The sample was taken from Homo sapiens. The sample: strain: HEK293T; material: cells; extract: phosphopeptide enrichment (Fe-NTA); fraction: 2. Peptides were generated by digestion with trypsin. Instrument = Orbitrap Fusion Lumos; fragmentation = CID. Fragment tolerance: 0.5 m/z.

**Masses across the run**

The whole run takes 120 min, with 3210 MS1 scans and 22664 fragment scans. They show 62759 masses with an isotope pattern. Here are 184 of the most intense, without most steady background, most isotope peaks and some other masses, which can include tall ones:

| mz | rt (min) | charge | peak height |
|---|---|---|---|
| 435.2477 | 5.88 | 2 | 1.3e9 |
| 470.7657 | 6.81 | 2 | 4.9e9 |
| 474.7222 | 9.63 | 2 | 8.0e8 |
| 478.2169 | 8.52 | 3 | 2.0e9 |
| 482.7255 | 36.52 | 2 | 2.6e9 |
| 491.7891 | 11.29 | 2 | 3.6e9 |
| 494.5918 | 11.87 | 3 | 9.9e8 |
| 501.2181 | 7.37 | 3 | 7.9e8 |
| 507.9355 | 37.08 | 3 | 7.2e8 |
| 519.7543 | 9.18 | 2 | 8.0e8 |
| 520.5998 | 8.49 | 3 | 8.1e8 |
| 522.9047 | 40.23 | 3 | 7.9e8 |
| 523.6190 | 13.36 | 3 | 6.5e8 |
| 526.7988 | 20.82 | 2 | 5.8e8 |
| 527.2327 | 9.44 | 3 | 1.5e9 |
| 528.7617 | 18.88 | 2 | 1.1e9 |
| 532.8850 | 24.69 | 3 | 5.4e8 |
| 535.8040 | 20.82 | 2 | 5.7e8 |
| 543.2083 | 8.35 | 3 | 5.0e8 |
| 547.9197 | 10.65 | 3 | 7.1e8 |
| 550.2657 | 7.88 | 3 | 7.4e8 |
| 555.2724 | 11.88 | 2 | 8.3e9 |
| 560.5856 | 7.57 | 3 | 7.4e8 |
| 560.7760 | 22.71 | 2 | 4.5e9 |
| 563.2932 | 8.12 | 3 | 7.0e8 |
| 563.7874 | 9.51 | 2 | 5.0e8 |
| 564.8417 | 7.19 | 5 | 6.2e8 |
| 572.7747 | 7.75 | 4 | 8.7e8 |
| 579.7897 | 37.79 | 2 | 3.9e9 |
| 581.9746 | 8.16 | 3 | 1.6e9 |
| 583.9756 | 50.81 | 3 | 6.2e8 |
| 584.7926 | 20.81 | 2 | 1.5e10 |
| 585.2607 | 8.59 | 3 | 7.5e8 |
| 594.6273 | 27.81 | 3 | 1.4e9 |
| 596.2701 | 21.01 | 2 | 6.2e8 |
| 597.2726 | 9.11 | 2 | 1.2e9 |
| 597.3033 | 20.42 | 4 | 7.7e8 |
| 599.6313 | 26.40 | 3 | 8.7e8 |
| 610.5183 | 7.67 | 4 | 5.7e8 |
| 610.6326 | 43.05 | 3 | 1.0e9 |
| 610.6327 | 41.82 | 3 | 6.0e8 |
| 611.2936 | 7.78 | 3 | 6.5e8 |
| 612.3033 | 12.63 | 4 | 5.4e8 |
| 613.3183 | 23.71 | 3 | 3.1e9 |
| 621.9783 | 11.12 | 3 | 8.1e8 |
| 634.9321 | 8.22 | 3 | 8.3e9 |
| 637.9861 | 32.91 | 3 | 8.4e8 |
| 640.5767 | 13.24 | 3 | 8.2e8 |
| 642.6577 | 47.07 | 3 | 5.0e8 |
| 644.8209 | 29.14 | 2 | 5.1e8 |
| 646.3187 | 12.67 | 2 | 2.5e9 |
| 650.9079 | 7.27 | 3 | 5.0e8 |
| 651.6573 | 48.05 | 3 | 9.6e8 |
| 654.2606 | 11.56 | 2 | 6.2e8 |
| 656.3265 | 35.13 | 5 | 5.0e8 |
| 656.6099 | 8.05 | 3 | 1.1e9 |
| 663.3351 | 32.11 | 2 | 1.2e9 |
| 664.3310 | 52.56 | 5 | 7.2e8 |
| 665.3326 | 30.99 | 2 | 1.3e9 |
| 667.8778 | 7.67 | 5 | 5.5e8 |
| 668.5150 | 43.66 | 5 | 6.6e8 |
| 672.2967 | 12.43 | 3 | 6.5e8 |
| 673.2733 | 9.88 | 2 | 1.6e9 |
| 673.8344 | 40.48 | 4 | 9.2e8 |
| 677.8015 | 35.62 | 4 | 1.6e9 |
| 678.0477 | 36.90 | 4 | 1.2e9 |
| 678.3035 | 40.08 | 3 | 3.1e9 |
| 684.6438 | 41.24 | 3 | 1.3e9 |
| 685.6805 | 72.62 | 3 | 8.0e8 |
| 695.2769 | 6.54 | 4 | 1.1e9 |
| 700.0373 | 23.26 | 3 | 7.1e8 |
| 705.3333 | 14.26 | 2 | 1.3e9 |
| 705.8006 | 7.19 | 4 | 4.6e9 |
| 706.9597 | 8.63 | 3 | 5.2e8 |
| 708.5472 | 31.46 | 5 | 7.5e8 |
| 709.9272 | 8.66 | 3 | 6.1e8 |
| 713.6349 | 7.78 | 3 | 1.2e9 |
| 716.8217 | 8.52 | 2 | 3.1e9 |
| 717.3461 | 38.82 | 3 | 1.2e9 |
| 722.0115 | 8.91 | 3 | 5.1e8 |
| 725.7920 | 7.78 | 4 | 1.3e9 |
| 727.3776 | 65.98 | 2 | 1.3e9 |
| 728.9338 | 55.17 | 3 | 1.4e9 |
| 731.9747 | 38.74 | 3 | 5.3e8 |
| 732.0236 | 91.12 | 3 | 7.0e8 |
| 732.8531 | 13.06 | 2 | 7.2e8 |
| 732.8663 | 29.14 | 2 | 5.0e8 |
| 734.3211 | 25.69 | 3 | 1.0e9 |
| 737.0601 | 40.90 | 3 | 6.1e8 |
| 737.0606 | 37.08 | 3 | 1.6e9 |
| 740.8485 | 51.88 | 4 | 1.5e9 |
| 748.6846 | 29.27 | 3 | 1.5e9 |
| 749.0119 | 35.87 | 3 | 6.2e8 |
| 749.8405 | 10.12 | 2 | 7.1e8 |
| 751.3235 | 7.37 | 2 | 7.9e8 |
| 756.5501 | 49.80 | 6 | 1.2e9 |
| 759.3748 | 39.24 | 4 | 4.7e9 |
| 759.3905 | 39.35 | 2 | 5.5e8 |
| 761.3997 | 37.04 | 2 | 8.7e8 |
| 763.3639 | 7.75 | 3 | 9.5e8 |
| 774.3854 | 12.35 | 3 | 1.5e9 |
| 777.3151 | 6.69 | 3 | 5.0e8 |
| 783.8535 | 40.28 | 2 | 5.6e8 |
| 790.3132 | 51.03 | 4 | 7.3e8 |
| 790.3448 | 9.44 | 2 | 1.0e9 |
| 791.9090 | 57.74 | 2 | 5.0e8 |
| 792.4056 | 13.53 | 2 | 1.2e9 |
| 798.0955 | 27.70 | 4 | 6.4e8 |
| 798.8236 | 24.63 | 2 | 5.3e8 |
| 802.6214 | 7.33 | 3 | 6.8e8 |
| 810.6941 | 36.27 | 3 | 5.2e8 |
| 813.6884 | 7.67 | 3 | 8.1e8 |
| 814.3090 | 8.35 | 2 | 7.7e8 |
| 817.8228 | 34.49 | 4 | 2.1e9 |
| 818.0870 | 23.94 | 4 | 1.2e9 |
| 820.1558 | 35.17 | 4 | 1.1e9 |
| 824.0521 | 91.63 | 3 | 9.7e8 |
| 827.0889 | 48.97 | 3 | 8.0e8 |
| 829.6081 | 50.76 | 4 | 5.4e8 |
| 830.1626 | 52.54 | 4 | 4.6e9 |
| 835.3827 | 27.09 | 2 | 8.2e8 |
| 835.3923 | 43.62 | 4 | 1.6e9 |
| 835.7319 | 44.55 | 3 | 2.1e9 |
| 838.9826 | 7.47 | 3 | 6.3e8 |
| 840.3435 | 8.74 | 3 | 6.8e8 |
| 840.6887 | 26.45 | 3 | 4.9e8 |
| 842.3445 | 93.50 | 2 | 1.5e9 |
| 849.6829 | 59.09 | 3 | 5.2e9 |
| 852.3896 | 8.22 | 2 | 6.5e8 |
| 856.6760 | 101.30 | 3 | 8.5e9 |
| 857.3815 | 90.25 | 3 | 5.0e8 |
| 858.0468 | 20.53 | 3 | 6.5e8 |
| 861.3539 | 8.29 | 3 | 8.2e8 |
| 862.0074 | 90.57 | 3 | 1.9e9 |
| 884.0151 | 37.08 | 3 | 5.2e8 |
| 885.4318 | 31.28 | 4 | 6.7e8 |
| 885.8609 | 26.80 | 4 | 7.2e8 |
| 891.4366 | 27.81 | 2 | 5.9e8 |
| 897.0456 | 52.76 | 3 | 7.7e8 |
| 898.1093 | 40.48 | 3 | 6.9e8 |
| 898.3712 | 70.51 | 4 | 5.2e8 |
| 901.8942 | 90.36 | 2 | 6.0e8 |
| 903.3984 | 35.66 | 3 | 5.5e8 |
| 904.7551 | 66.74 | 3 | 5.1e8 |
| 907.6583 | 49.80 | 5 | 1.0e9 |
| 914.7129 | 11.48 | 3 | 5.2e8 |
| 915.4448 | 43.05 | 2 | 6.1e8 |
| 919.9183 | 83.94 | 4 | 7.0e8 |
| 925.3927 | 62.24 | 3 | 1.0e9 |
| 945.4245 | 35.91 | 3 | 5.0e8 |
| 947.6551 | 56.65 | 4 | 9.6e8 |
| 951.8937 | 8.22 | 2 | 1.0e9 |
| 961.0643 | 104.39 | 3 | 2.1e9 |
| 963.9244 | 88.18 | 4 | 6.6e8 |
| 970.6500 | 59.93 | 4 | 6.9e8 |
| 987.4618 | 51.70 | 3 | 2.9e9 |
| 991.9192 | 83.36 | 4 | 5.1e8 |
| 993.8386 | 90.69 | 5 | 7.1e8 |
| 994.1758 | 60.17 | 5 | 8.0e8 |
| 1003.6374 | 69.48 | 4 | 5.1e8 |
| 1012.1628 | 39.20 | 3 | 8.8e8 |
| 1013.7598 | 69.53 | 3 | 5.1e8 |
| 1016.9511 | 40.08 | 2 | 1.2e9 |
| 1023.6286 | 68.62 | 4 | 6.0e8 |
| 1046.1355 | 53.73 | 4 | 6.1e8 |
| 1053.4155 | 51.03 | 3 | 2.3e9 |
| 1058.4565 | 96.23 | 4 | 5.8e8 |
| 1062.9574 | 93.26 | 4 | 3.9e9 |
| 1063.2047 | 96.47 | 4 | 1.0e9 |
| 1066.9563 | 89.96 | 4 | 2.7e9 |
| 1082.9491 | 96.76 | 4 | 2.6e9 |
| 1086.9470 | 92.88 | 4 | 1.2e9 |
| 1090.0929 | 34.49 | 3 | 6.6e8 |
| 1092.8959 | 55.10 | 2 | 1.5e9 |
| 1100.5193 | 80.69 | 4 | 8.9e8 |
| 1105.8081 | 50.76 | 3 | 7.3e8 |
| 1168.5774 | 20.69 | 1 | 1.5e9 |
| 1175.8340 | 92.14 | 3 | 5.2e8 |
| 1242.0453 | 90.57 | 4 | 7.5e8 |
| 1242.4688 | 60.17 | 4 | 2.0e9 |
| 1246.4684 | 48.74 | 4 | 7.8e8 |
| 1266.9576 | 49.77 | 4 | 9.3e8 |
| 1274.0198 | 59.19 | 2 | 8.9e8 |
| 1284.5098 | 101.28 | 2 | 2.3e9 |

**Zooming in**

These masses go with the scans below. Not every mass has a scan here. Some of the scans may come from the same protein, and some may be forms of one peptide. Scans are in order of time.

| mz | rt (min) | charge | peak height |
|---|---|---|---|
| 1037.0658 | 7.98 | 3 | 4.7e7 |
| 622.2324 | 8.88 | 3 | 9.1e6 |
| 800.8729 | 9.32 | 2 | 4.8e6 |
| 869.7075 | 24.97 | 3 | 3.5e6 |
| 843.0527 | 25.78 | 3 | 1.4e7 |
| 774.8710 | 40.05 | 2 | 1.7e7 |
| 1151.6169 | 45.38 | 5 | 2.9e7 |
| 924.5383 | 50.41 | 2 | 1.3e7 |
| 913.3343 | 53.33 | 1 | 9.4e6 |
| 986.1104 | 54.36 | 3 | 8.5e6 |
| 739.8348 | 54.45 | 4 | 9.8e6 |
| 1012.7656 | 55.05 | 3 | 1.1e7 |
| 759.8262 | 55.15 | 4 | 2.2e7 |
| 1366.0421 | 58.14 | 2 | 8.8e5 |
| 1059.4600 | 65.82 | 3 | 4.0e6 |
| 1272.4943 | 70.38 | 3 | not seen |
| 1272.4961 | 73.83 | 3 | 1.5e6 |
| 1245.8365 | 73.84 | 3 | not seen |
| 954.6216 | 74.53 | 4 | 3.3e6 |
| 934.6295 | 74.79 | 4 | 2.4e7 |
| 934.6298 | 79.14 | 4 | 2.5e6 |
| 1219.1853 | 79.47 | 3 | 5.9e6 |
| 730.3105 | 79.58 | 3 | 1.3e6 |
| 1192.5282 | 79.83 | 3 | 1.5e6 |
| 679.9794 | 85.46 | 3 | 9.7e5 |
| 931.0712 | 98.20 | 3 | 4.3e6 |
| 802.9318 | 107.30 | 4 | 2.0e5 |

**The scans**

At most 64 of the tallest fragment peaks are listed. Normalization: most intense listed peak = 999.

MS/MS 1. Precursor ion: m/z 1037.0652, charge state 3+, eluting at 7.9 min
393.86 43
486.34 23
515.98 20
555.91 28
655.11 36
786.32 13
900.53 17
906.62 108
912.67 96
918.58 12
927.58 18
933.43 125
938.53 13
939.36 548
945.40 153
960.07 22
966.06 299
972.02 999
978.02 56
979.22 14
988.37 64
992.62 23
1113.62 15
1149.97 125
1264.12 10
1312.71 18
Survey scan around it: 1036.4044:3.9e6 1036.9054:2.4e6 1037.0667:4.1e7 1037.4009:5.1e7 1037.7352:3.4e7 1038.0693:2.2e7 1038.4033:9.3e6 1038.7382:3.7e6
Peptide candidates: no confident match

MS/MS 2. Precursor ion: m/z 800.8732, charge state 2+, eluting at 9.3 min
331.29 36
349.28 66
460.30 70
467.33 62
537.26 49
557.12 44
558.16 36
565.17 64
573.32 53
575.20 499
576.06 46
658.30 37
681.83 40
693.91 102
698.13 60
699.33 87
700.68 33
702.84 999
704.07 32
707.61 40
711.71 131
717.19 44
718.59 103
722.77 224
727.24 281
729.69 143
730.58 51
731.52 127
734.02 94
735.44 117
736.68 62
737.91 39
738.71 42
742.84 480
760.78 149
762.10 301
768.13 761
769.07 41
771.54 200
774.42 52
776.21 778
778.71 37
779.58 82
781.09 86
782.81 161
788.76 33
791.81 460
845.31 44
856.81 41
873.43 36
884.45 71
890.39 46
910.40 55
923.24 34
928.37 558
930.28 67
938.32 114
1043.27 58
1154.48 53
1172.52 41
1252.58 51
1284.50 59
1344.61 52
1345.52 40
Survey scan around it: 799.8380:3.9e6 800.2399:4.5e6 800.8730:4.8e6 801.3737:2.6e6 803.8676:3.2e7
Peptide candidates:
1. (tmt)-TELGSQT(ph)PESSR (0.99)
Peaks accounted for: 349.28 is y3 | 575.20 is y5 | 884.45 is y7 | 573.32 is b3 | 845.31 is b6 | 658.30 is y6-H3PO4 | 873.43 is y8-H3PO4 | 930.28 is y9-H3PO4 | 1172.52 is y11-H3PO4 | 699.33 is b5-H2O | 928.37 is b7-H3PO4 | 1154.48 is b9-H3PO4 | 791.81 is precursor-H2O^2 | 576.06 is y5+i

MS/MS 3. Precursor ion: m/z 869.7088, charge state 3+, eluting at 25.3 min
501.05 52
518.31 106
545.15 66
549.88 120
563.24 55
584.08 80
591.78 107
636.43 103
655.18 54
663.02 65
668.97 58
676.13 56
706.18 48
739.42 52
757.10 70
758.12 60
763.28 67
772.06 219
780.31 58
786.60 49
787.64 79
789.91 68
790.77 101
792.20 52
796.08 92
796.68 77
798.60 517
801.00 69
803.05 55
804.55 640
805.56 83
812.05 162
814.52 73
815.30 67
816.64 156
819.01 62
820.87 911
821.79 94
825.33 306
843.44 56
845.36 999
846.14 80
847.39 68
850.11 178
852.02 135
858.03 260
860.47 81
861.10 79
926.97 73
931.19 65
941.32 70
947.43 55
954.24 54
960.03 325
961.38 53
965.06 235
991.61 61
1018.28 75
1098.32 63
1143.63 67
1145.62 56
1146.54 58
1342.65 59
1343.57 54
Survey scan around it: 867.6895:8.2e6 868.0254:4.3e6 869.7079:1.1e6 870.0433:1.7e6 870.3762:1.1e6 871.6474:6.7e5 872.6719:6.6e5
Peptide candidates:
1. (tmt)-EVSPDPSTTGAAS(ph)PASS(ph)SAGGSAAR (0.30)
2. (tmt)-EVSPDPSTTGAAS(ph)PASSS(ph)AGGSAAR (0.15)
3. (tmt)-EVSPDPSTTGAAS(ph)PAS(ph)SSAGGSAAR (0.15)
4. (tmt)-EVSPDPSTTGAAS(ph)PASSSAGGS(ph)AAR (0.05)
Same sequence; the site is what is uncertain.
Fragments explained for the first candidate: 518.31 is y6 | 843.44 is y9 | 1098.32 is y12 | 549.88 is y12^2 | 668.97 is y14^2 | 1143.63 is b9 | 636.43 is b11^2 | 1342.65 is b12 | 739.42 is b5-H2O | 790.77 is b15-H3PO4^2 | 1343.57 is b12+i

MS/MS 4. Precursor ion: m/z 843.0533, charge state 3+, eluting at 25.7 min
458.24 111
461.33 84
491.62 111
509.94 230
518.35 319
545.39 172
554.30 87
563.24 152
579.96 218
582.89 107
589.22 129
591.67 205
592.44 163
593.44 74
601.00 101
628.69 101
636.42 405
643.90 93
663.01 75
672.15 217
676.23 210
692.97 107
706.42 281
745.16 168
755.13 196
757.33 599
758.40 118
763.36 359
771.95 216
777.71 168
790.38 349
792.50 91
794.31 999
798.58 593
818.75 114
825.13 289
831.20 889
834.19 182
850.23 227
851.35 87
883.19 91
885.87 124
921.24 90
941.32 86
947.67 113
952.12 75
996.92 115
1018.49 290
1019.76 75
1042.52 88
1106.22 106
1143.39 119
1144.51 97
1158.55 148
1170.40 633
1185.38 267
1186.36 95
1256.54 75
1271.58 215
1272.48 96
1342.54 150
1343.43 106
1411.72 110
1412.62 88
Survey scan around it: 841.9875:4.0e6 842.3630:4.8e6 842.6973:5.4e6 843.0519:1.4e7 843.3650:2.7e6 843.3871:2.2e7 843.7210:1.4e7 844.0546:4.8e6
Peptide candidates:
1. (tmt)-EVSPDPSTTGAAS(ph)PASSSAGGSAAR (0.99)
Peaks accounted for: 518.35 is y6 | 589.22 is y7 | 676.23 is y8 | 763.36 is y9 | 850.23 is y10 | 1018.49 is y12 | 509.94 is y12^2 | 1185.38 is y13 | 1256.54 is y14 | 628.69 is y14^2 | 692.97 is y16^2 | 794.31 is y18^2 | 885.87 is y20^2 | 458.24 is b2 | 545.39 is b3 | 757.33 is b5 | 941.32 is b7 | 1042.52 is b8 | 1143.39 is b9 | 1271.58 is b11 | 636.42 is b11^2 | 1342.54 is b12 | 672.15 is b12^2 | 883.19 is b16^2 | 1106.22 is b22^2 | 1158.55 is y14-H3PO4 | 579.96 is y14-H3PO4^2 | 643.90 is y16-H3PO4^2 | 663.01 is b12-H2O^2 | 1411.72 is b13-H3PO4 | 706.42 is b13-H3PO4^2 | 790.38 is b15-H3PO4^2 | 834.19 is b16-H3PO4^2 | 461.33 is y5 or y11^2 | 755.13 is b14-H3PO4^2 or b13^2 | 921.24 is y11 or b18-H3PO4^2 | 758.40 is b5+i | 851.35 is y10+i | 1144.51 is b9+i | 1186.36 is y13+i | 1272.48 is b11+i | 1343.43 is b12+i | 1412.62 is b13-H3PO4+i

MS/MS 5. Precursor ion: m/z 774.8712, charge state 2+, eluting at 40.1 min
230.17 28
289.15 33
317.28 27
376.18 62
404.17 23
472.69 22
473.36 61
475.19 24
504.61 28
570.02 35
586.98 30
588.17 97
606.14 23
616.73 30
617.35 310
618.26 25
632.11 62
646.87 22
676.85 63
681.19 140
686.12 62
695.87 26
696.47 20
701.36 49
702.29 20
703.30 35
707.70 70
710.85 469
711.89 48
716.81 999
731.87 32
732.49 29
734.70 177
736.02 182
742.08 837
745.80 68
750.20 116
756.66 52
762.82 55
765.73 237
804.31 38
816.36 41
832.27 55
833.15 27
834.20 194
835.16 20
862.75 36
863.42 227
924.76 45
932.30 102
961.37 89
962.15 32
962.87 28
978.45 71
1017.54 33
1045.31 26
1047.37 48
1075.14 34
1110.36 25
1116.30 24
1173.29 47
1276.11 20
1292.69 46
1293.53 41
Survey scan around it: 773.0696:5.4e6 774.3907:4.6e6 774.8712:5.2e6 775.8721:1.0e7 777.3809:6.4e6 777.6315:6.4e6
Peptide candidates:
1. (tmt)-SSS(ph)DMDLQK(tmt) (0.90)
2. (tmt)-SS(ph)SDMDLQK(tmt) (0.05)
Same sequence; the site is what is uncertain.
Fragments explained for the first candidate: 617.35 is y3 | 732.49 is y4 | 863.42 is y5 | 978.45 is y6 | 616.73 is y8^2 | 317.28 is b1 | 404.17 is b2 | 686.12 is b4 | 932.30 is b6 | 1045.31 is b7 | 1173.29 is b8 | 961.37 is y6-NH3 | 588.17 is b4-H3PO4 | 834.20 is b6-H3PO4 | 289.15 is a1 | 765.73 is precursor-H2O^2 | 618.26 is y3+i | 835.16 is b6-H3PO4+i

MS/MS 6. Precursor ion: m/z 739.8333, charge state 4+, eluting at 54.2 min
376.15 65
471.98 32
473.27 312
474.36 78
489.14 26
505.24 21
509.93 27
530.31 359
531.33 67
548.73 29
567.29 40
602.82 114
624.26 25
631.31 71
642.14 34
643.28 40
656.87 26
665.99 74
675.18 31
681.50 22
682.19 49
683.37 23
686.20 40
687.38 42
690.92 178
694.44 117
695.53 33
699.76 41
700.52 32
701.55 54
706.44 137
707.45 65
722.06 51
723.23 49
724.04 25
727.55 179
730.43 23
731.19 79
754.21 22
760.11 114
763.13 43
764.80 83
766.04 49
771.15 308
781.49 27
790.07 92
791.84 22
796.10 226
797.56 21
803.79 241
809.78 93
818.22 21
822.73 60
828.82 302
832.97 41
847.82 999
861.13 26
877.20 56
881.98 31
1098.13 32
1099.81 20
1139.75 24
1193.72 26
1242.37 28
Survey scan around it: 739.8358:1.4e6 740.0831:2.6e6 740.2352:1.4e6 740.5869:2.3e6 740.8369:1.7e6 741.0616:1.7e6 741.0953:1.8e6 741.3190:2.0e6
Peptide candidates:
1. (tmt)-DEEQSEADAGS(ph)GPPT(ph)PGPTTLGPK(tmt) (0.90)
Peaks accounted for: 376.15 is y1 | 473.27 is y2 | 530.31 is y3 | 643.28 is y4 | 764.80 is y13^2 | 731.19 is b4 | 818.22 is b5 | 602.82 is b9^2 | 687.38 is y12-H3PO4^2 | 694.44 is b12-H3PO4^2 | 881.98 is b15-H3PO4^2 | 727.55 is y12-H2O^2 or y5-NH3 | 531.33 is y3+i

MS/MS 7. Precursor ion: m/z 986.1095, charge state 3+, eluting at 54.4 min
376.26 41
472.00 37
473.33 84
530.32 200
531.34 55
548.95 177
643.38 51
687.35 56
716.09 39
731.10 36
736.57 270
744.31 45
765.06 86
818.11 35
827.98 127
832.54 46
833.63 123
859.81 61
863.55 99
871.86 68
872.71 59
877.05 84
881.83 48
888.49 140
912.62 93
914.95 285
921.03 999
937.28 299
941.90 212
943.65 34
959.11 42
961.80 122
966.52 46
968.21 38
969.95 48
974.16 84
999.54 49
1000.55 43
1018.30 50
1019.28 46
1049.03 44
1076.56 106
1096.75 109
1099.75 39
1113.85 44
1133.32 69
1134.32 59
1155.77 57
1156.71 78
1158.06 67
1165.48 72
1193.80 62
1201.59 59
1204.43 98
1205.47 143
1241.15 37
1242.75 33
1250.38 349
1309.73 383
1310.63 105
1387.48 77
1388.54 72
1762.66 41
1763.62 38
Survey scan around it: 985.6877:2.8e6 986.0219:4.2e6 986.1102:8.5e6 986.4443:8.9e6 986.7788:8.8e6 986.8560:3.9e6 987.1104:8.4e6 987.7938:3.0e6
Same neutral mass as scan 6, at another charge and at about the same time. The peaks in common include that scan's y1, y2, y3, y4 and y13^2.
Peptide candidates:
1. (tmt)-DEEQSEADAGS(ph)GPPT(ph)PGPTTLGPK(tmt) (0.99)
Peaks accounted for: 376.26 is y1 | 473.33 is y2 | 530.32 is y3 | 643.38 is y4 | 744.31 is y5 | 472.00 is y7^2 | 999.54 is y8 | 1096.75 is y9 | 548.95 is y9^2 | 736.57 is y12^2 | 765.06 is y13^2 | 877.05 is y15^2 | 912.62 is y16^2 | 969.95 is y17^2 | 1018.30 is b7 | 1133.32 is b8 | 1204.43 is b9 | 687.35 is y12-H3PO4^2 | 716.09 is y13-H3PO4^2 | 827.98 is y15-H3PO4^2 | 863.55 is y16-H3PO4^2 | 921.03 is y17-H3PO4^2 | 1387.48 is b12-H3PO4 | 1762.66 is b15-H3PO4 | 881.83 is b15-H3PO4^2 | 959.11 is b17-H3PO4^2 | 1205.47 is b21-H2O^2 or b21-NH3^2 | 531.34 is y3+i | 1134.32 is b8+i | 1388.54 is b12-H3PO4+i | 1763.62 is b15-H3PO4+i

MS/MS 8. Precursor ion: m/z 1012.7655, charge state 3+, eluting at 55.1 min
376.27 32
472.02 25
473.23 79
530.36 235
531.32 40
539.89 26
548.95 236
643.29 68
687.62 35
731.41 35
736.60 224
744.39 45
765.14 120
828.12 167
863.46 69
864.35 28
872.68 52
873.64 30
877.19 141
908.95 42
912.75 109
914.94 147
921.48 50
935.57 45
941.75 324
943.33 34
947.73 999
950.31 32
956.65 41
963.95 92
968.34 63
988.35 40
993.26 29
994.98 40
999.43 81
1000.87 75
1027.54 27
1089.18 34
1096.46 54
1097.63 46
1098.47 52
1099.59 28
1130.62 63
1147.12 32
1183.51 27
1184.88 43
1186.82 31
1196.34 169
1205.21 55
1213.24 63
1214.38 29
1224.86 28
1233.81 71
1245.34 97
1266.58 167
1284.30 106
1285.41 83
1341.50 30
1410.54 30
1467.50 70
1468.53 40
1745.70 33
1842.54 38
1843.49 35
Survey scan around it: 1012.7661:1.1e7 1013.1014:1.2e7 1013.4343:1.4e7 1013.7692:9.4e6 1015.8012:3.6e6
Compared with scan 7, the neutral mass is about 79.97 Da heavier. Recurring here: scan 7's y4, y5, y8, y9^2, y12^2, y13^2, y15^2 and y16^2. Moved by the same mass: that scan's b8 to 1213.24, b9 to 1284.30.
Peptide candidates:
1. (tmt)-DEEQS(ph)EADAGS(ph)GPPT(ph)PGPTTLGPK(tmt) (0.95)
Peaks accounted for: 376.27 is y1 | 473.23 is y2 | 530.36 is y3 | 643.29 is y4 | 744.39 is y5 | 999.43 is y8 | 548.95 is y9^2 | 736.60 is y12^2 | 765.14 is y13^2 | 877.19 is y15^2 | 912.75 is y16^2 | 731.41 is b4 | 1213.24 is b8 | 1284.30 is b9 | 1341.50 is b10 | 828.12 is y15-H3PO4^2 | 863.46 is y16-H3PO4^2 | 956.65 is y18-H3PO4^2 | 1196.34 is b8-NH3 | 1410.54 is b11-H3PO4 | 1467.50 is b12-H3PO4 | 1842.54 is b15-H3PO4 | 1245.34 is b21-H2O^2 or b21-NH3^2 | 531.32 is y3+i | 1214.38 is b8+i | 1285.41 is b9+i | 1468.53 is b12-H3PO4+i | 1843.49 is b15-H3PO4+i

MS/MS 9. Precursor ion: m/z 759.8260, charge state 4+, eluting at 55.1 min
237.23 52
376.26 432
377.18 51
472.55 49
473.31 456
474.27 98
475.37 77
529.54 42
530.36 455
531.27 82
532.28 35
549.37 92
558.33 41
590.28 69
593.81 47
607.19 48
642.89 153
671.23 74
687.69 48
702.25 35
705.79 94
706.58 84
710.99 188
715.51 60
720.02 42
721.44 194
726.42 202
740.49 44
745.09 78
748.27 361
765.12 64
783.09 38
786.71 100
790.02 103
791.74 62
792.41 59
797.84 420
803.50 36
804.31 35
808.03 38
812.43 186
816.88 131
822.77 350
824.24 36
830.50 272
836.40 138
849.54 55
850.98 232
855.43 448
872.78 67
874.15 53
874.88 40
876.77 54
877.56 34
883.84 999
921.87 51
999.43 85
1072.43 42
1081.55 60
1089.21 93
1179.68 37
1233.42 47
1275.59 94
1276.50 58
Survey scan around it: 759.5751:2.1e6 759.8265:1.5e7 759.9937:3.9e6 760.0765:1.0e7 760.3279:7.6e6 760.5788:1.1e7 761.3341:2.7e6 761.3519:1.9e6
Same neutral mass as scan 8, in a different charge state and at about the same time. Shared peaks include scan 8's y1, y2, y3 and y13^2.
Peptide candidates:
1. (tmt)-DEEQS(ph)EADAGS(ph)GPPT(ph)PGPTTLGPK(tmt) (0.60)
2. (tmt)-DEEQS(ph)EADAGS(ph)GPPTPGPTT(ph)LGPK(tmt) (0.20)
Same sequence; the site is what is uncertain.
Fragments explained for the first candidate: 376.26 is y1 | 473.31 is y2 | 237.23 is y2^2 | 530.36 is y3 | 765.12 is y13^2 | 642.89 is b9^2 | 726.42 is y5-H2O | 1179.68 is y10-H3PO4 | 590.28 is y10-H3PO4^2 | 705.79 is b11-H3PO4^2 | 822.77 is b13-H2O^2 | 921.87 is b15-H3PO4^2 | 377.18 is y1+i | 531.27 is y3+i

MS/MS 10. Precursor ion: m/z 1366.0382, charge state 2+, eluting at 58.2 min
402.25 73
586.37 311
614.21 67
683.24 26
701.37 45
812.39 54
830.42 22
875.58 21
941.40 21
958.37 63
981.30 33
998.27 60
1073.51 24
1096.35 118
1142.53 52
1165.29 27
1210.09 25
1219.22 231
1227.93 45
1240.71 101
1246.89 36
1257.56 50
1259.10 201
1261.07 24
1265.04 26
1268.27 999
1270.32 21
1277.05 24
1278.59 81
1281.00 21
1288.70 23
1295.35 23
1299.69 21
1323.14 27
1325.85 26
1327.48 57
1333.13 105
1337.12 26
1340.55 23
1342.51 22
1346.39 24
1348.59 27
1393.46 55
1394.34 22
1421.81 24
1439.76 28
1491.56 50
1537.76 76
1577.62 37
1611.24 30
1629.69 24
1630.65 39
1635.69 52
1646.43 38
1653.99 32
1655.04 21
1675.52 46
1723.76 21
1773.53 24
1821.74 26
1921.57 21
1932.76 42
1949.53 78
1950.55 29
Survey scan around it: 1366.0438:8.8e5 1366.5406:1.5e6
Peptide candidates:
1. (tmt)-GDPDS(ph)EADS(ph)IDS(ph)DQEDPLK(tmt) (0.98)
Peaks accounted for: 586.37 is y3 | 701.37 is y4 | 830.42 is y5 | 958.37 is y6 | 1073.51 is y7 | 1240.71 is y8 | 1635.69 is y11 | 1821.74 is y13 | 402.25 is b2 | 614.21 is b4 | 981.30 is b7 | 1096.35 is b8 | 1491.56 is b11 | 1773.53 is b13 | 941.40 is y6-NH3 | 1142.53 is y8-H3PO4 | 1257.56 is y9-H3PO4 | 1537.76 is y11-H3PO4 | 1723.76 is y13-H3PO4 | 683.24 is b5-H3PO4 | 998.27 is b8-H3PO4 | 1165.29 is b9-H3PO4 | 1278.59 is b10-H3PO4 | 1393.46 is b11-H3PO4 | 1675.52 is b13-H3PO4 | 1394.34 is b11-H3PO4+i

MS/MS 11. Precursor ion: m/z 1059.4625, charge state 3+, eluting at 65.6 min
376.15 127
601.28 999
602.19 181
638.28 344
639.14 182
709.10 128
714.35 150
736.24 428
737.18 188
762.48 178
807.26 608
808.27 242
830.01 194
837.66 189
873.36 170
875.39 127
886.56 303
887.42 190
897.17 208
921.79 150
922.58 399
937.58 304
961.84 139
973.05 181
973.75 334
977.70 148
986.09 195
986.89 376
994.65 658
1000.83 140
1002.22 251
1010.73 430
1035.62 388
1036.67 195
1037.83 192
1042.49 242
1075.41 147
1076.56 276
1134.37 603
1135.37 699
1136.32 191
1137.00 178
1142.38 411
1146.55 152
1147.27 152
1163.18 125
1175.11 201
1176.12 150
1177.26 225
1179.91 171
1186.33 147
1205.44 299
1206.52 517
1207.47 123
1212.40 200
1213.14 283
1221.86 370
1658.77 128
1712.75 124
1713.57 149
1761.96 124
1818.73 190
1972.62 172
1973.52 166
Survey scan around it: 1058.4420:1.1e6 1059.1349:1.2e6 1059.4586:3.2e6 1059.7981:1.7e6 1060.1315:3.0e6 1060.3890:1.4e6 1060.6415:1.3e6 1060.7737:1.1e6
Peptide candidates:
1. (tmt)-DSSDEEDS(ph)QSQAAS(ph)FPEDK(tmt)EK(tmt) (0.15)
2. (tmt)-DS(ph)SDEEDSQSQAAS(ph)FPEDK(tmt)EK(tmt) (0.10)
3. (tmt)-DSS(ph)DEEDSQSQAAS(ph)FPEDK(tmt)EK(tmt) (0.10)
4. (tmt)-DSSDEEDS(ph)QS(ph)QAASFPEDK(tmt)EK(tmt) (0.05)
Same sequence; the site is what is uncertain.
Fragments explained for the first candidate: 376.15 is y1 | 977.70 is y4 | 1002.22 is y13^2 | 762.48 is y15^3 | 1035.62 is b16^2 | 1972.62 is b16-H3PO4 | 986.89 is b16-H3PO4^2 | 1076.56 is b8-H3PO4 or y14-H2O^2 | 1973.52 is b16-H3PO4+i

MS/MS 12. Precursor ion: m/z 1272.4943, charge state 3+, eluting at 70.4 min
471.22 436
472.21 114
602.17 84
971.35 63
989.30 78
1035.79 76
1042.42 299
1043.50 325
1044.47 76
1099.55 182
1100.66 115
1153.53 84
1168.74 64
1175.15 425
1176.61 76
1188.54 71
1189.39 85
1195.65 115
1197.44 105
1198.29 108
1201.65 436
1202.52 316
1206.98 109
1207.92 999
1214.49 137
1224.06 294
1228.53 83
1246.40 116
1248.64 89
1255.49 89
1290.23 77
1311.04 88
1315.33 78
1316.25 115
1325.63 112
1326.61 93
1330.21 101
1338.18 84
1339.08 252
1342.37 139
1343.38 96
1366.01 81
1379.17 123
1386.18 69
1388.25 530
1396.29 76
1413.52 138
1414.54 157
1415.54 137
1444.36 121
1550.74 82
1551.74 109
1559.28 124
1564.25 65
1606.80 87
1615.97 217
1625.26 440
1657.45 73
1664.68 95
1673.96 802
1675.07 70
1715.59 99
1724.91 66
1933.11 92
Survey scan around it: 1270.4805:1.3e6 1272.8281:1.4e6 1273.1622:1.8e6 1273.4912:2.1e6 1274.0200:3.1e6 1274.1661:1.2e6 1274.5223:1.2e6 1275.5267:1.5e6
Peptide candidates:
1. (tmt)-LQPPS(ph)PLGPEGS(ph)VEES(ph)EAEASGEEEEGDGT(ph)PR (0.80)
2. (tmt)-LQPPS(ph)PLGPEGS(ph)VEES(ph)EAEAS(ph)GEEEEGDGTPR (0.10)
Same sequence; the site is what is uncertain.
Fragments explained for the first candidate: 1198.29 is y10 | 1255.49 is y11 | 1342.37 is y12 | 1413.52 is y13 | 1246.40 is y22^2 | 471.22 is b2 | 1042.42 is b7 | 1099.55 is b8 | 1325.63 is b10 | 1201.65 is b19^2 | 971.35 is y9-H3PO4 | 1315.33 is y13-H3PO4 | 1396.29 is y13-NH3 | 1035.79 is y19-H3PO4^2 | 1550.74 is b13-H3PO4 | 1188.54 is b20-H3PO4^2 | 1228.53 is b20-H2O^2 | 1444.36 is y14-H3PO4 or y26^2 | 472.21 is b2+i | 1100.66 is b8+i | 1326.61 is b10+i | 1343.38 is y12+i

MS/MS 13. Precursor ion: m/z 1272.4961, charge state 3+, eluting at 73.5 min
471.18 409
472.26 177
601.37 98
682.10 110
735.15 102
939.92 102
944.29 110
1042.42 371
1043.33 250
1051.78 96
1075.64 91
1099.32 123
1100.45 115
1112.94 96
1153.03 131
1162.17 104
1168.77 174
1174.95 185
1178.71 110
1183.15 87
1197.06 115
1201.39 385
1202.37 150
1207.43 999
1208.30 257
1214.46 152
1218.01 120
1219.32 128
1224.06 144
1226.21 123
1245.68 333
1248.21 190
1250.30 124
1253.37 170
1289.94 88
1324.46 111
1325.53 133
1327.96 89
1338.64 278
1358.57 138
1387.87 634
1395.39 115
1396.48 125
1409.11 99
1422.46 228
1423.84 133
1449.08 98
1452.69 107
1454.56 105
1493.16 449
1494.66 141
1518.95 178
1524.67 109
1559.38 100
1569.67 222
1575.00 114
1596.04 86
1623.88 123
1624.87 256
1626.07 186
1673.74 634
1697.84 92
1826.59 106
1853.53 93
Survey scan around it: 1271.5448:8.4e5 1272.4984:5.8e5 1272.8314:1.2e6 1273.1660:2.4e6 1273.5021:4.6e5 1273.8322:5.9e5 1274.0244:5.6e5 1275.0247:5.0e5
Peptide candidates:
1. (tmt)-LQPPS(ph)PLGPEGSVEES(ph)EAEAS(ph)GEEEEGDGT(ph)PR (0.80)
2. (tmt)-LQPPS(ph)PLGPEGS(ph)VEESEAEAS(ph)GEEEEGDGT(ph)PR (0.10)
Same sequence; the site is what is uncertain.
Fragments explained for the first candidate: 682.10 is y6 | 1422.46 is y12 | 1245.68 is y22^2 | 1387.87 is y25^2 | 1624.87 is y29^2 | 471.18 is b2 | 1042.42 is b7 | 1099.32 is b8 | 1325.53 is b10 | 1697.84 is b14 | 1826.59 is b15 | 1162.17 is b19^2 | 1596.04 is b27^2 | 1324.46 is y12-H3PO4 | 1395.39 is y13-H3PO4 | 1197.06 is y22-H3PO4^2 | 1338.64 is y25-H3PO4^2 | 1112.94 is b19-H3PO4^2 | 1153.03 is b19-H2O^2 | 472.26 is b2+i | 1043.33 is b7+i | 1396.48 is y13-H3PO4+i

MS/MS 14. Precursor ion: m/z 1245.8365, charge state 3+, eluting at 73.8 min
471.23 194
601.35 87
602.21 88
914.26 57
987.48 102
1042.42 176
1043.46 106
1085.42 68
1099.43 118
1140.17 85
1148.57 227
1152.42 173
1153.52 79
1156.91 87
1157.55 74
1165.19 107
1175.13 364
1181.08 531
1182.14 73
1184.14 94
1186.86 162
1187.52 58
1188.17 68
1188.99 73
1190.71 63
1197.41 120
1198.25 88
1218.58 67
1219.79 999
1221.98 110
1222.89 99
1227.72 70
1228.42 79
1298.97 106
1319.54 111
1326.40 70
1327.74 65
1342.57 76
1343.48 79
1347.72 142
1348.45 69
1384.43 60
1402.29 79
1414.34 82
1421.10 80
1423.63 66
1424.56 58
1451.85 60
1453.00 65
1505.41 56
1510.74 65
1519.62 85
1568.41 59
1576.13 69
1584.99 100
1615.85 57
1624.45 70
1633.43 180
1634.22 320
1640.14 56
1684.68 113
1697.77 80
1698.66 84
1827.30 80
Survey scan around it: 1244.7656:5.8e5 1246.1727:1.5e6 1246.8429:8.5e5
Peptide candidates:
1. (tmt)-LQPPS(ph)PLGPEGSVEES(ph)EAEASGEEEEGDGT(ph)PR (0.50)
2. (tmt)-LQPPS(ph)PLGPEGS(ph)VEESEAEASGEEEEGDGT(ph)PR (0.20)
3. (tmt)-LQPPS(ph)PLGPEGSVEES(ph)EAEAS(ph)GEEEEGDGTPR (0.10)
Same sequence; the site is what is uncertain.
Fragments explained for the first candidate: 1342.57 is y12 | 1347.72 is y25^2 | 1584.99 is y29^2 | 471.23 is b2 | 1042.42 is b7 | 1099.43 is b8 | 1697.77 is b14 | 1156.91 is y22-H3PO4^2 | 1227.72 is b10-H3PO4 | 1148.57 is b20-H3PO4^2 | 1414.34 is b25-H3PO4^2 | 1633.43 is y30^2 or b29-H2O^2 | 1043.46 is b7+i | 1343.48 is y12+i | 1698.66 is b14+i

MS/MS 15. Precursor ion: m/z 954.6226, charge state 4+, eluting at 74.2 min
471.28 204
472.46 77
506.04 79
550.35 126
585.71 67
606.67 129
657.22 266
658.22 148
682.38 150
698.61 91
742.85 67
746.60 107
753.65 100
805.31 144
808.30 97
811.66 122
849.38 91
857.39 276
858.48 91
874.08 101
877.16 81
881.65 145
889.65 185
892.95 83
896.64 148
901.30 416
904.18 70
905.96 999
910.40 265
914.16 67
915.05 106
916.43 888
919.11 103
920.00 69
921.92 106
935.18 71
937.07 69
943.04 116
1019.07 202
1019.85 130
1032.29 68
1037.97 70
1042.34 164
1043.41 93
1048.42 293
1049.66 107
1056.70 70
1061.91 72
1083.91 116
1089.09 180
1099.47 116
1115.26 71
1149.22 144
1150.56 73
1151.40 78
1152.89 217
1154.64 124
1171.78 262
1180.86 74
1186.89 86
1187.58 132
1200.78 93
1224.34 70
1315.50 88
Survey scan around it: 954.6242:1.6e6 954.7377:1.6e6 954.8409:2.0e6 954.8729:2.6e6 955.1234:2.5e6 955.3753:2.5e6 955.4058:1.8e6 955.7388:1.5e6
Peptide candidates:
1. (tmt)-LQPPS(ph)PLGPEGS(ph)VEESEAEAS(ph)GEEEEGDGT(ph)PR (0.30)
2. (tmt)-LQPPS(ph)PLGPEGS(ph)VEES(ph)EAEASGEEEEGDGT(ph)PR (0.30)
3. (tmt)-LQPPS(ph)PLGPEGSVEES(ph)EAEAS(ph)GEEEEGDGT(ph)PR (0.20)
Same sequence; the site is what is uncertain.
Fragments explained for the first candidate: 682.38 is y6 | 471.28 is b2 | 1042.34 is b7 | 1099.47 is b8 | 1061.91 is b17^2 | 1048.42 is b18-H3PO4^2 | 550.35 is b3-H2O or b8^2 | 472.46 is b2+i | 1043.41 is b7+i

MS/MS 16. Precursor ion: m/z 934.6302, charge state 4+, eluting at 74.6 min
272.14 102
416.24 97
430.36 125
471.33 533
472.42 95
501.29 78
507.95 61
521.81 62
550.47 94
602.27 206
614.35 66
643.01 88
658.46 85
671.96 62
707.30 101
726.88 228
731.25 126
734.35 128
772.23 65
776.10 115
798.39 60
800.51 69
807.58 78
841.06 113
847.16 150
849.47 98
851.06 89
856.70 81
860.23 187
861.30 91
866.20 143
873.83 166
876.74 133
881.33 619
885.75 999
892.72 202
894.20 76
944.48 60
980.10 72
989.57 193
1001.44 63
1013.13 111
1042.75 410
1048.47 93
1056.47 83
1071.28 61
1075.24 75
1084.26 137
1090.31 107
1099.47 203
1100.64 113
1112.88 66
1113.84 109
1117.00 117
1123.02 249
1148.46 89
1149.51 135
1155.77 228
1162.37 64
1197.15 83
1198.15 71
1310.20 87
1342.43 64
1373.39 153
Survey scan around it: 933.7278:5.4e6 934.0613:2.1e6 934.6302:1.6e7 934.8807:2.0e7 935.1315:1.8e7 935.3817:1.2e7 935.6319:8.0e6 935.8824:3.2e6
Peptide candidates:
1. (tmt)-LQPPS(ph)PLGPEGSVEES(ph)EAEAS(ph)GEEEEGDGTPR (0.65)
2. (tmt)-LQPPS(ph)PLGPEGS(ph)VEESEAEAS(ph)GEEEEGDGTPR (0.20)
Same sequence; the site is what is uncertain.
Fragments explained for the first candidate: 272.14 is y2 | 430.36 is y4 | 602.27 is y6 | 731.25 is y7 | 860.23 is y8 | 989.57 is y9 | 1342.43 is y12 | 671.96 is y12^2 | 707.30 is y13^2 | 807.58 is y15^2 | 1084.26 is y19^2 | 471.33 is b2 | 1042.75 is b7 | 521.81 is b7^2 | 1099.47 is b8 | 1162.37 is b19^2 | 658.46 is y13-H3PO4^2 | 734.35 is b5-H3PO4 | 944.48 is b7-H3PO4 | 1001.44 is b8-H3PO4 | 614.35 is b10-H3PO4^2 | 800.51 is b14-H3PO4^2 | 1013.13 is b17-H3PO4^2 | 1048.47 is b18-H3PO4^2 | 1112.88 is b19-H3PO4^2 | 1148.46 is b20-H3PO4^2 | 472.42 is b2+i | 861.30 is y8+i | 1100.64 is b8+i

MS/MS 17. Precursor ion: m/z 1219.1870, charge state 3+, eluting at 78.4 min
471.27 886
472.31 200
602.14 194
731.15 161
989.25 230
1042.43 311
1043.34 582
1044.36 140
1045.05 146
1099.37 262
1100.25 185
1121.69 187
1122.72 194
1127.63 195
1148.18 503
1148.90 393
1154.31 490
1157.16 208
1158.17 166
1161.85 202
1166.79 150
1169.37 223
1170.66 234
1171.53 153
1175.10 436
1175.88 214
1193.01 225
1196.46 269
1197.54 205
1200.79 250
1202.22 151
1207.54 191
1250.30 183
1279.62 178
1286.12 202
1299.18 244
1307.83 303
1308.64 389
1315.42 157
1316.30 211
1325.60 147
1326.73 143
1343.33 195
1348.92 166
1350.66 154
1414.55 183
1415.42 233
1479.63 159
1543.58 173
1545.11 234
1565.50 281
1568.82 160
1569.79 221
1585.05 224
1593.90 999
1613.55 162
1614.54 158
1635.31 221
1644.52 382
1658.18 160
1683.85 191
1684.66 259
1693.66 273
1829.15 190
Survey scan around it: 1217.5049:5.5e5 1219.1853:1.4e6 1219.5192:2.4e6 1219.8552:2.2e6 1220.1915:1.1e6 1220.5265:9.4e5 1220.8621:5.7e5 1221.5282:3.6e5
Peptide candidates:
1. (tmt)-LQPPS(ph)PLGPEGSVEES(ph)EAEASGEEEEGDGTPR (0.55)
2. (tmt)-LQPPS(ph)PLGPEGSVEESEAEAS(ph)GEEEEGDGTPR (0.20)
3. (tmt)-LQPPS(ph)PLGPEGS(ph)VEESEAEASGEEEEGDGTPR (0.10)
Same sequence; the site is what is uncertain.
Fragments explained for the first candidate: 602.14 is y6 | 731.15 is y7 | 989.25 is y9 | 1307.83 is y25^2 | 471.27 is b2 | 1042.43 is b7 | 1099.37 is b8 | 1196.46 is b9 | 1325.60 is b10 | 1161.85 is b19^2 | 1613.55 is b28^2 | 1045.05 is y20-H3PO4^2 | 1148.90 is b20-H3PO4^2 | 1315.42 is y13-H2O or y26-H3PO4^2 | 472.31 is b2+i | 1100.25 is b8+i | 1326.73 is b10+i

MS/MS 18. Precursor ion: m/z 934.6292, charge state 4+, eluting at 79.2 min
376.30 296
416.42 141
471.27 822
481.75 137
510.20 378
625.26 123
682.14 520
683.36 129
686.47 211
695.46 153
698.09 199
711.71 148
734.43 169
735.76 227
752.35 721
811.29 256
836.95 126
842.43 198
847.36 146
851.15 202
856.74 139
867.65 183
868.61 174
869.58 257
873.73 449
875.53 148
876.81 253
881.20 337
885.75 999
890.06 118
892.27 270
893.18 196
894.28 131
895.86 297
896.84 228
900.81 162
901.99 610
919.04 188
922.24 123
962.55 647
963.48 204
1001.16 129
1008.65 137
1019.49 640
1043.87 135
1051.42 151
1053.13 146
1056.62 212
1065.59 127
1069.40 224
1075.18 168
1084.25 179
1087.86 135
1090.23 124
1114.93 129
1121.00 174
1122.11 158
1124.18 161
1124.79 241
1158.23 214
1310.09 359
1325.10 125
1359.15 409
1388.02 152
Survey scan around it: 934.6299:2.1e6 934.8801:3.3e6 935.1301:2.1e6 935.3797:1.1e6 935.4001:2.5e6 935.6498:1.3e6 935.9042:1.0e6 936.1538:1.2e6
Peptide candidates:
1. (tmt)-LQPPSPLGPEGSVEES(ph)EAEAS(ph)GEEEEGDGT(ph)PR (0.65)
2. (tmt)-LQPPSPLGPEGS(ph)VEESEAEAS(ph)GEEEEGDGT(ph)PR (0.20)
Same sequence; the site is what is uncertain.
Fragments explained for the first candidate: 510.20 is y4 | 625.26 is y5 | 682.14 is y6 | 811.29 is y7 | 1069.40 is y9 | 711.71 is y12^2 | 847.36 is y15^2 | 1359.15 is y24^2 | 471.27 is b2 | 752.35 is b5 | 962.55 is b7 | 1019.49 is b8 | 922.24 is y8-H2O | 734.43 is b5-H2O | 1008.65 is b18-H3PO4^2 | 1325.10 is b23-H2O^2 | 1124.79 is y19^2 or y20-H3PO4^2 | 1310.09 is y24-H3PO4^2 or y23^2 | 963.48 is b7+i

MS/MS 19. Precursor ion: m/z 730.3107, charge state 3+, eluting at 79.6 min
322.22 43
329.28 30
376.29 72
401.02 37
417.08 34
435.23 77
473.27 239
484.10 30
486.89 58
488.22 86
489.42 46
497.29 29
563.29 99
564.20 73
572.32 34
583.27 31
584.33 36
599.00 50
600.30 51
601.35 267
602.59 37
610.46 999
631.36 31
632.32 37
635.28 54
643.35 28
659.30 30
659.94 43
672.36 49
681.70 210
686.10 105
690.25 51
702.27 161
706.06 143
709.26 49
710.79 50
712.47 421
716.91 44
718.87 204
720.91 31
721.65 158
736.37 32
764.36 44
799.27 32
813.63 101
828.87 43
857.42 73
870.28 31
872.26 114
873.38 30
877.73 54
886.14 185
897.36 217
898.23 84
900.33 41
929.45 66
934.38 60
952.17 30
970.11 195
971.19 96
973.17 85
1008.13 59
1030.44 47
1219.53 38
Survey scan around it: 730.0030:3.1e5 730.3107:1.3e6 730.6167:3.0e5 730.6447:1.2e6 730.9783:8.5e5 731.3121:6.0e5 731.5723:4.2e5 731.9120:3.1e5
Peptide candidates:
1. (ac)-AMSSGGS(ph)GGGVPEQEDSVLFR (0.70)
2. (ac)-AMSS(ph)GGSGGGVPEQEDSVLFR (0.20)
3. (ac)-AMS(ph)SGGSGGGVPEQEDSVLFR (0.05)
Same sequence; the site is what is uncertain.
Fragments explained for the first candidate: 322.22 is y2 | 435.23 is y3 | 1219.53 is y10 | 610.46 is y10^2 | 659.94 is y11^2 | 716.91 is y13^2 | 857.42 is y16^2 | 886.14 is y17^2 | 929.45 is y18^2 | 973.17 is y19^2 | 970.11 is b11 | 934.38 is b19^2 | 601.35 is y10-H2O^2 | 659.30 is b8-H3PO4 | 872.26 is b11-H3PO4 | 873.38 is b11-H3PO4+i | 971.19 is b11+i

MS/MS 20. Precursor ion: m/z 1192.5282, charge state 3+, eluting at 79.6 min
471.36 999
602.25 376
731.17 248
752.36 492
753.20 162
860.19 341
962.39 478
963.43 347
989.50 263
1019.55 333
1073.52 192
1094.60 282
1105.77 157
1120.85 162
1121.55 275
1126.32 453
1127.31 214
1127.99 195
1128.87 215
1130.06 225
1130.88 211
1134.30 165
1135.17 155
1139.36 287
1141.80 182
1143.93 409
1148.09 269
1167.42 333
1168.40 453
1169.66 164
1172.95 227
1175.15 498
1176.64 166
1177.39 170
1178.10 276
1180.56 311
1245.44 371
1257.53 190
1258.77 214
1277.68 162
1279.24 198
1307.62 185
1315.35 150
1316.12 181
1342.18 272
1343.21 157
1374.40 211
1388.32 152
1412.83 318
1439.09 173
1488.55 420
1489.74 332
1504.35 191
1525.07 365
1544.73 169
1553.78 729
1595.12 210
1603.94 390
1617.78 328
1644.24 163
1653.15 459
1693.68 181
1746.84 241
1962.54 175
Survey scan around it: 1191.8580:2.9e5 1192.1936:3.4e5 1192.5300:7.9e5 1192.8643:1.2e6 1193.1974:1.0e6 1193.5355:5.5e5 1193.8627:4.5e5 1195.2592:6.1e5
Peptide candidates:
1. (tmt)-LQPPSPLGPEGSVEESEAEAS(ph)GEEEEGDGTPR (0.60)
2. (tmt)-LQPPSPLGPEGSVEES(ph)EAEASGEEEEGDGTPR (0.35)
Same sequence; the site is what is uncertain.
Fragments explained for the first candidate: 602.25 is y6 | 731.17 is y7 | 860.19 is y8 | 989.50 is y9 | 1175.15 is y11 | 1342.18 is y12 | 1279.24 is y24^2 | 1307.62 is y25^2 | 1412.83 is y27^2 | 471.36 is b2 | 752.36 is b5 | 962.39 is b7 | 1019.55 is b8 | 1245.44 is b10 | 1488.55 is b13 | 1617.78 is b14 | 1746.84 is b15 | 1653.15 is b30^2 | 1315.35 is y13-H3PO4 | 1180.56 is b22-H3PO4^2 | 1374.40 is b25-H3PO4^2 | 1439.09 is b26-H3PO4^2 | 1525.07 is b28-H3PO4^2 | 1603.94 is b30-H3PO4^2 | 1504.35 is y29^2 or y30-H3PO4^2 | 753.20 is b5+i | 963.43 is b7+i | 1343.21 is y12+i | 1489.74 is b13+i

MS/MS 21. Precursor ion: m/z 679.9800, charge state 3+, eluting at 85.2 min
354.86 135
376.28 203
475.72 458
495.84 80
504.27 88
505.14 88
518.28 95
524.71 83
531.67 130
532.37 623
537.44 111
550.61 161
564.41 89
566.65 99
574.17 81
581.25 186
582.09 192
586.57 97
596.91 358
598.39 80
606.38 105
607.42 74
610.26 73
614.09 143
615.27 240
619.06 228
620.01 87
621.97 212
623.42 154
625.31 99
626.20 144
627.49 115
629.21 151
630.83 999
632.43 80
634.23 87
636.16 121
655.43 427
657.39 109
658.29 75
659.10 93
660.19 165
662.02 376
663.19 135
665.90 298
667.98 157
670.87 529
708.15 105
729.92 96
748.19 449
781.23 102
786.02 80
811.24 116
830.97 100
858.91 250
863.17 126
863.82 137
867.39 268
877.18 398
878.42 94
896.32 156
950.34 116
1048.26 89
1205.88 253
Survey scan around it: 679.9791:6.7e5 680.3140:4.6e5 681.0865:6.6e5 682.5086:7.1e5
Peptide candidates:
1. (tmt)-TFM(ox)EIT(ph)LEEDSIER (0.95)
Peaks accounted for: 504.27 is y4 | 619.06 is y5 | 748.19 is y6 | 877.18 is y7 | 495.84 is y8^2 | 586.57 is y9^2 | 625.31 is b3 | 867.39 is b5 | 1048.26 is b6 | 581.25 is b7^2 | 811.24 is b11^2 | 950.34 is b6-H3PO4 | 532.37 is b7-H3PO4^2 | 596.91 is b8-H3PO4^2 | 858.91 is b12-H2O^2 | 620.01 is y5+i

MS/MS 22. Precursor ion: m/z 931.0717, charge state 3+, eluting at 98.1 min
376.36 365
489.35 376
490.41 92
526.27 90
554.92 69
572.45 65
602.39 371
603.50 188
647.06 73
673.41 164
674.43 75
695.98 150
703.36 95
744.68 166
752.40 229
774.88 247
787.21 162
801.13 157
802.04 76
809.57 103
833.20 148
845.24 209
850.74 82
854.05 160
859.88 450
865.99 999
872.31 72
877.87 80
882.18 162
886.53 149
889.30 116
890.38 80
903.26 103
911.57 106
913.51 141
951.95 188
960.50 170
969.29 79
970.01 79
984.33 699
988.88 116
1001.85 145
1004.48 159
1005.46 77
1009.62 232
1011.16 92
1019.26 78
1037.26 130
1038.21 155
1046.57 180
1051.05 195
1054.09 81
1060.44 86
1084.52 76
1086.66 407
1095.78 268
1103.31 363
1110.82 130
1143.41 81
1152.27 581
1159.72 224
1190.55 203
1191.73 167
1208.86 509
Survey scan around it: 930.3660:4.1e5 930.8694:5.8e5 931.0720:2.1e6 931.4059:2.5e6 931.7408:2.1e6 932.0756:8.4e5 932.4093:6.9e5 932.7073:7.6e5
Peptide candidates:
1. (tmt)-RGT(ph)GQS(ph)DDS(ph)DIWDDTALIK(tmt) (0.95)
Peaks accounted for: 376.36 is y1 | 489.35 is y2 | 602.39 is y3 | 673.41 is y4 | 1004.48 is y7 | 1190.55 is y8 | 850.74 is y12^2 | 1084.52 is y16^2 | 801.13 is b11^2 | 951.95 is b13^2 | 1009.62 is b14^2 | 1095.78 is b16^2 | 1152.27 is b17^2 | 1208.86 is b18^2 | 526.27 is b3-H3PO4 | 554.92 is b8-H3PO4^2 | 695.98 is b10-H3PO4^2 | 752.40 is b11-H3PO4^2 | 845.24 is b12-H3PO4^2 | 960.50 is b14-H3PO4^2 | 1011.16 is b15-H3PO4^2 | 1051.05 is b15-H2O^2 | 1046.57 is b16-H3PO4^2 | 1103.31 is b17-H3PO4^2 | 1159.72 is b18-H3PO4^2 | 744.68 is b10^2 or y11-H3PO4^2 | 490.41 is y2+i | 603.50 is y3+i | 674.43 is y4+i | 1005.46 is y7+i | 1191.73 is y8+i

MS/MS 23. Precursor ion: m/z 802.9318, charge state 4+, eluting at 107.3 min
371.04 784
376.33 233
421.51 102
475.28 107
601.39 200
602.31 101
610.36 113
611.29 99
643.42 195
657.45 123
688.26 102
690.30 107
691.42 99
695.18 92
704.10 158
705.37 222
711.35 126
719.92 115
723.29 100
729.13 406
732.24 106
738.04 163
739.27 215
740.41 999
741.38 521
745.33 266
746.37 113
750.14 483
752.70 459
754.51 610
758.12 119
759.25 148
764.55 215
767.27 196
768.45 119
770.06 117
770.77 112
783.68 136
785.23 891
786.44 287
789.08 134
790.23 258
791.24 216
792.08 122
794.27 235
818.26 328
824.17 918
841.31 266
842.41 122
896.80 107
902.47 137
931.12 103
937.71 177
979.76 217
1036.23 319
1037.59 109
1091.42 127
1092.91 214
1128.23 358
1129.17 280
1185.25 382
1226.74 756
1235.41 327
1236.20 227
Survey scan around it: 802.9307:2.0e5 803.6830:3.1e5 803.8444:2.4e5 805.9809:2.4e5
Peptide candidates:
1. (tmt)-HIELGVTGGGS(ph)PENGDGALLAITPPAVK(tmt) (0.65)
2. (tmt)-HIELGVT(ph)GGGSPENGDGALLAITPPAVK(tmt) (0.25)
Same sequence; the site is what is uncertain.
Fragments explained for the first candidate: 376.33 is y1 | 475.28 is y2 | 643.42 is y4 | 740.41 is y5 | 841.31 is y6 | 1036.23 is b19^2 | 1128.23 is b21^2 | 1235.41 is b23^2 | 610.36 is b11-H3PO4^2 | 723.29 is b13-H3PO4^2 or y5-NH3 | 979.76 is b18^2 or b7 | 741.38 is y5+i | 842.41 is y6+i

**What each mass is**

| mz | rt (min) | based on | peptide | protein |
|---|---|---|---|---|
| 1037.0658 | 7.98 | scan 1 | unknown | - |
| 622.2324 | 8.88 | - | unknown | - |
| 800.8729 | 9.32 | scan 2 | (tmt)-TELGSQT(ph)PESSR | KANSL2 |
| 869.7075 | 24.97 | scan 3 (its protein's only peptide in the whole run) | (tmt)-EVSPDPSTTGAAS(ph)PASS(ph)SAGGSAAR (only a guess) | GATA2, if the peptide is right (rests on one peptide) |
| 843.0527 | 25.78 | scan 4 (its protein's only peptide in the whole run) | (tmt)-EVSPDPSTTGAAS(ph)PASSSAGGSAAR | GATA2 (rests on one peptide) |
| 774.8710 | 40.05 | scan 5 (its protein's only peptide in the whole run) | (tmt)-SSS(ph)DMDLQK(tmt) (site uncertain) | SH3D19 (rests on one peptide) |
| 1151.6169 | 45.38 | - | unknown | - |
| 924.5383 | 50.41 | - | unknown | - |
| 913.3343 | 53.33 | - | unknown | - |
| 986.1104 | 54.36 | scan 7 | (tmt)-DEEQSEADAGS(ph)GPPT(ph)PGPTTLGPK(tmt) | SRCAP |
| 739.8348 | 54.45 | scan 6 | (tmt)-DEEQSEADAGS(ph)GPPT(ph)PGPTTLGPK(tmt) | SRCAP |
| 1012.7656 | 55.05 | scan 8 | (tmt)-DEEQS(ph)EADAGS(ph)GPPT(ph)PGPTTLGPK(tmt) | SRCAP |
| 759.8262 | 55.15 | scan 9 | (tmt)-DEEQS(ph)EADAGS(ph)GPPT(ph)PGPTTLGPK(tmt) (uncertain) | SRCAP, if the peptide is right |
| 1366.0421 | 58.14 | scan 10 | (tmt)-GDPDS(ph)EADS(ph)IDS(ph)DQEDPLK(tmt) | KANSL2 |
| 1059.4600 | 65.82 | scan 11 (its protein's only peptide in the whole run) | (tmt)-DSSDEEDS(ph)QSQAAS(ph)FPEDK(tmt)EK(tmt) (only a guess) | FRMPD4, if the peptide is right (rests on one peptide) |
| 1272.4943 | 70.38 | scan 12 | (tmt)-LQPPS(ph)PLGPEGS(ph)VEES(ph)EAEASGEEEEGDGT(ph)PR (site uncertain) | SRCAP |
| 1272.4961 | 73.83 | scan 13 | (tmt)-LQPPS(ph)PLGPEGSVEES(ph)EAEAS(ph)GEEEEGDGT(ph)PR (site uncertain) | SRCAP |
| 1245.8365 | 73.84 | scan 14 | (tmt)-LQPPS(ph)PLGPEGSVEES(ph)EAEASGEEEEGDGT(ph)PR (only a guess) | SRCAP, if the peptide is right |
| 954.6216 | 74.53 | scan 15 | (tmt)-LQPPS(ph)PLGPEGS(ph)VEESEAEAS(ph)GEEEEGDGT(ph)PR (only a guess) | SRCAP, if the peptide is right |
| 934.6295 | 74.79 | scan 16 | (tmt)-LQPPS(ph)PLGPEGSVEES(ph)EAEAS(ph)GEEEEGDGTPR (site uncertain) | SRCAP |
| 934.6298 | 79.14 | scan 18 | (tmt)-LQPPSPLGPEGSVEES(ph)EAEAS(ph)GEEEEGDGT(ph)PR (site uncertain) | SRCAP |
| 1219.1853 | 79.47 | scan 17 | (tmt)-LQPPS(ph)PLGPEGSVEES(ph)EAEASGEEEEGDGTPR (site uncertain) | SRCAP |
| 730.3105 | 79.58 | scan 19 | (ac)-AMSSGGS(ph)GGGVPEQEDSVLFR (site uncertain) | SMN1 |
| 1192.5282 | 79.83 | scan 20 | (tmt)-LQPPSPLGPEGSVEESEAEAS(ph)GEEEEGDGTPR (site uncertain) | SRCAP |
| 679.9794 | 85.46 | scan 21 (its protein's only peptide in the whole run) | (tmt)-TFM(ox)EIT(ph)LEEDSIER | NCAPG2 (rests on one peptide) |
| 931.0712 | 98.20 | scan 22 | (tmt)-RGT(ph)GQS(ph)DDS(ph)DIWDDTALIK(tmt) | SMN1 |
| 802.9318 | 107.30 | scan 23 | (tmt)-HIELGVTGGGS(ph)PENGDGALLAITPPAVK(tmt) (site uncertain) | SRCAP |

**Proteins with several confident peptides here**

- Scans 2 and 10: 2 peptides of KAT8 regulatory NSL complex subunit 2 (KANSL2, Q9H9L4). These scans cover residues 125-136 and 164-182 of its 492 residues.
- Scans 6, 7, 8, 12, 13, 16, 17, 18, 20 and 23: 3 peptides of Helicase SRCAP (SRCAP, Q6ZRS2). These scans cover residues 558-581, 2830-2857 and 3157-3188 of its 3230 residues. Scans 9, 14 and 15 may belong here too.
- Scans 19 and 22: 2 peptides of Survival motor neuron protein (SMN1, Q16637). These scans cover residues 2-41 of its 294 residues.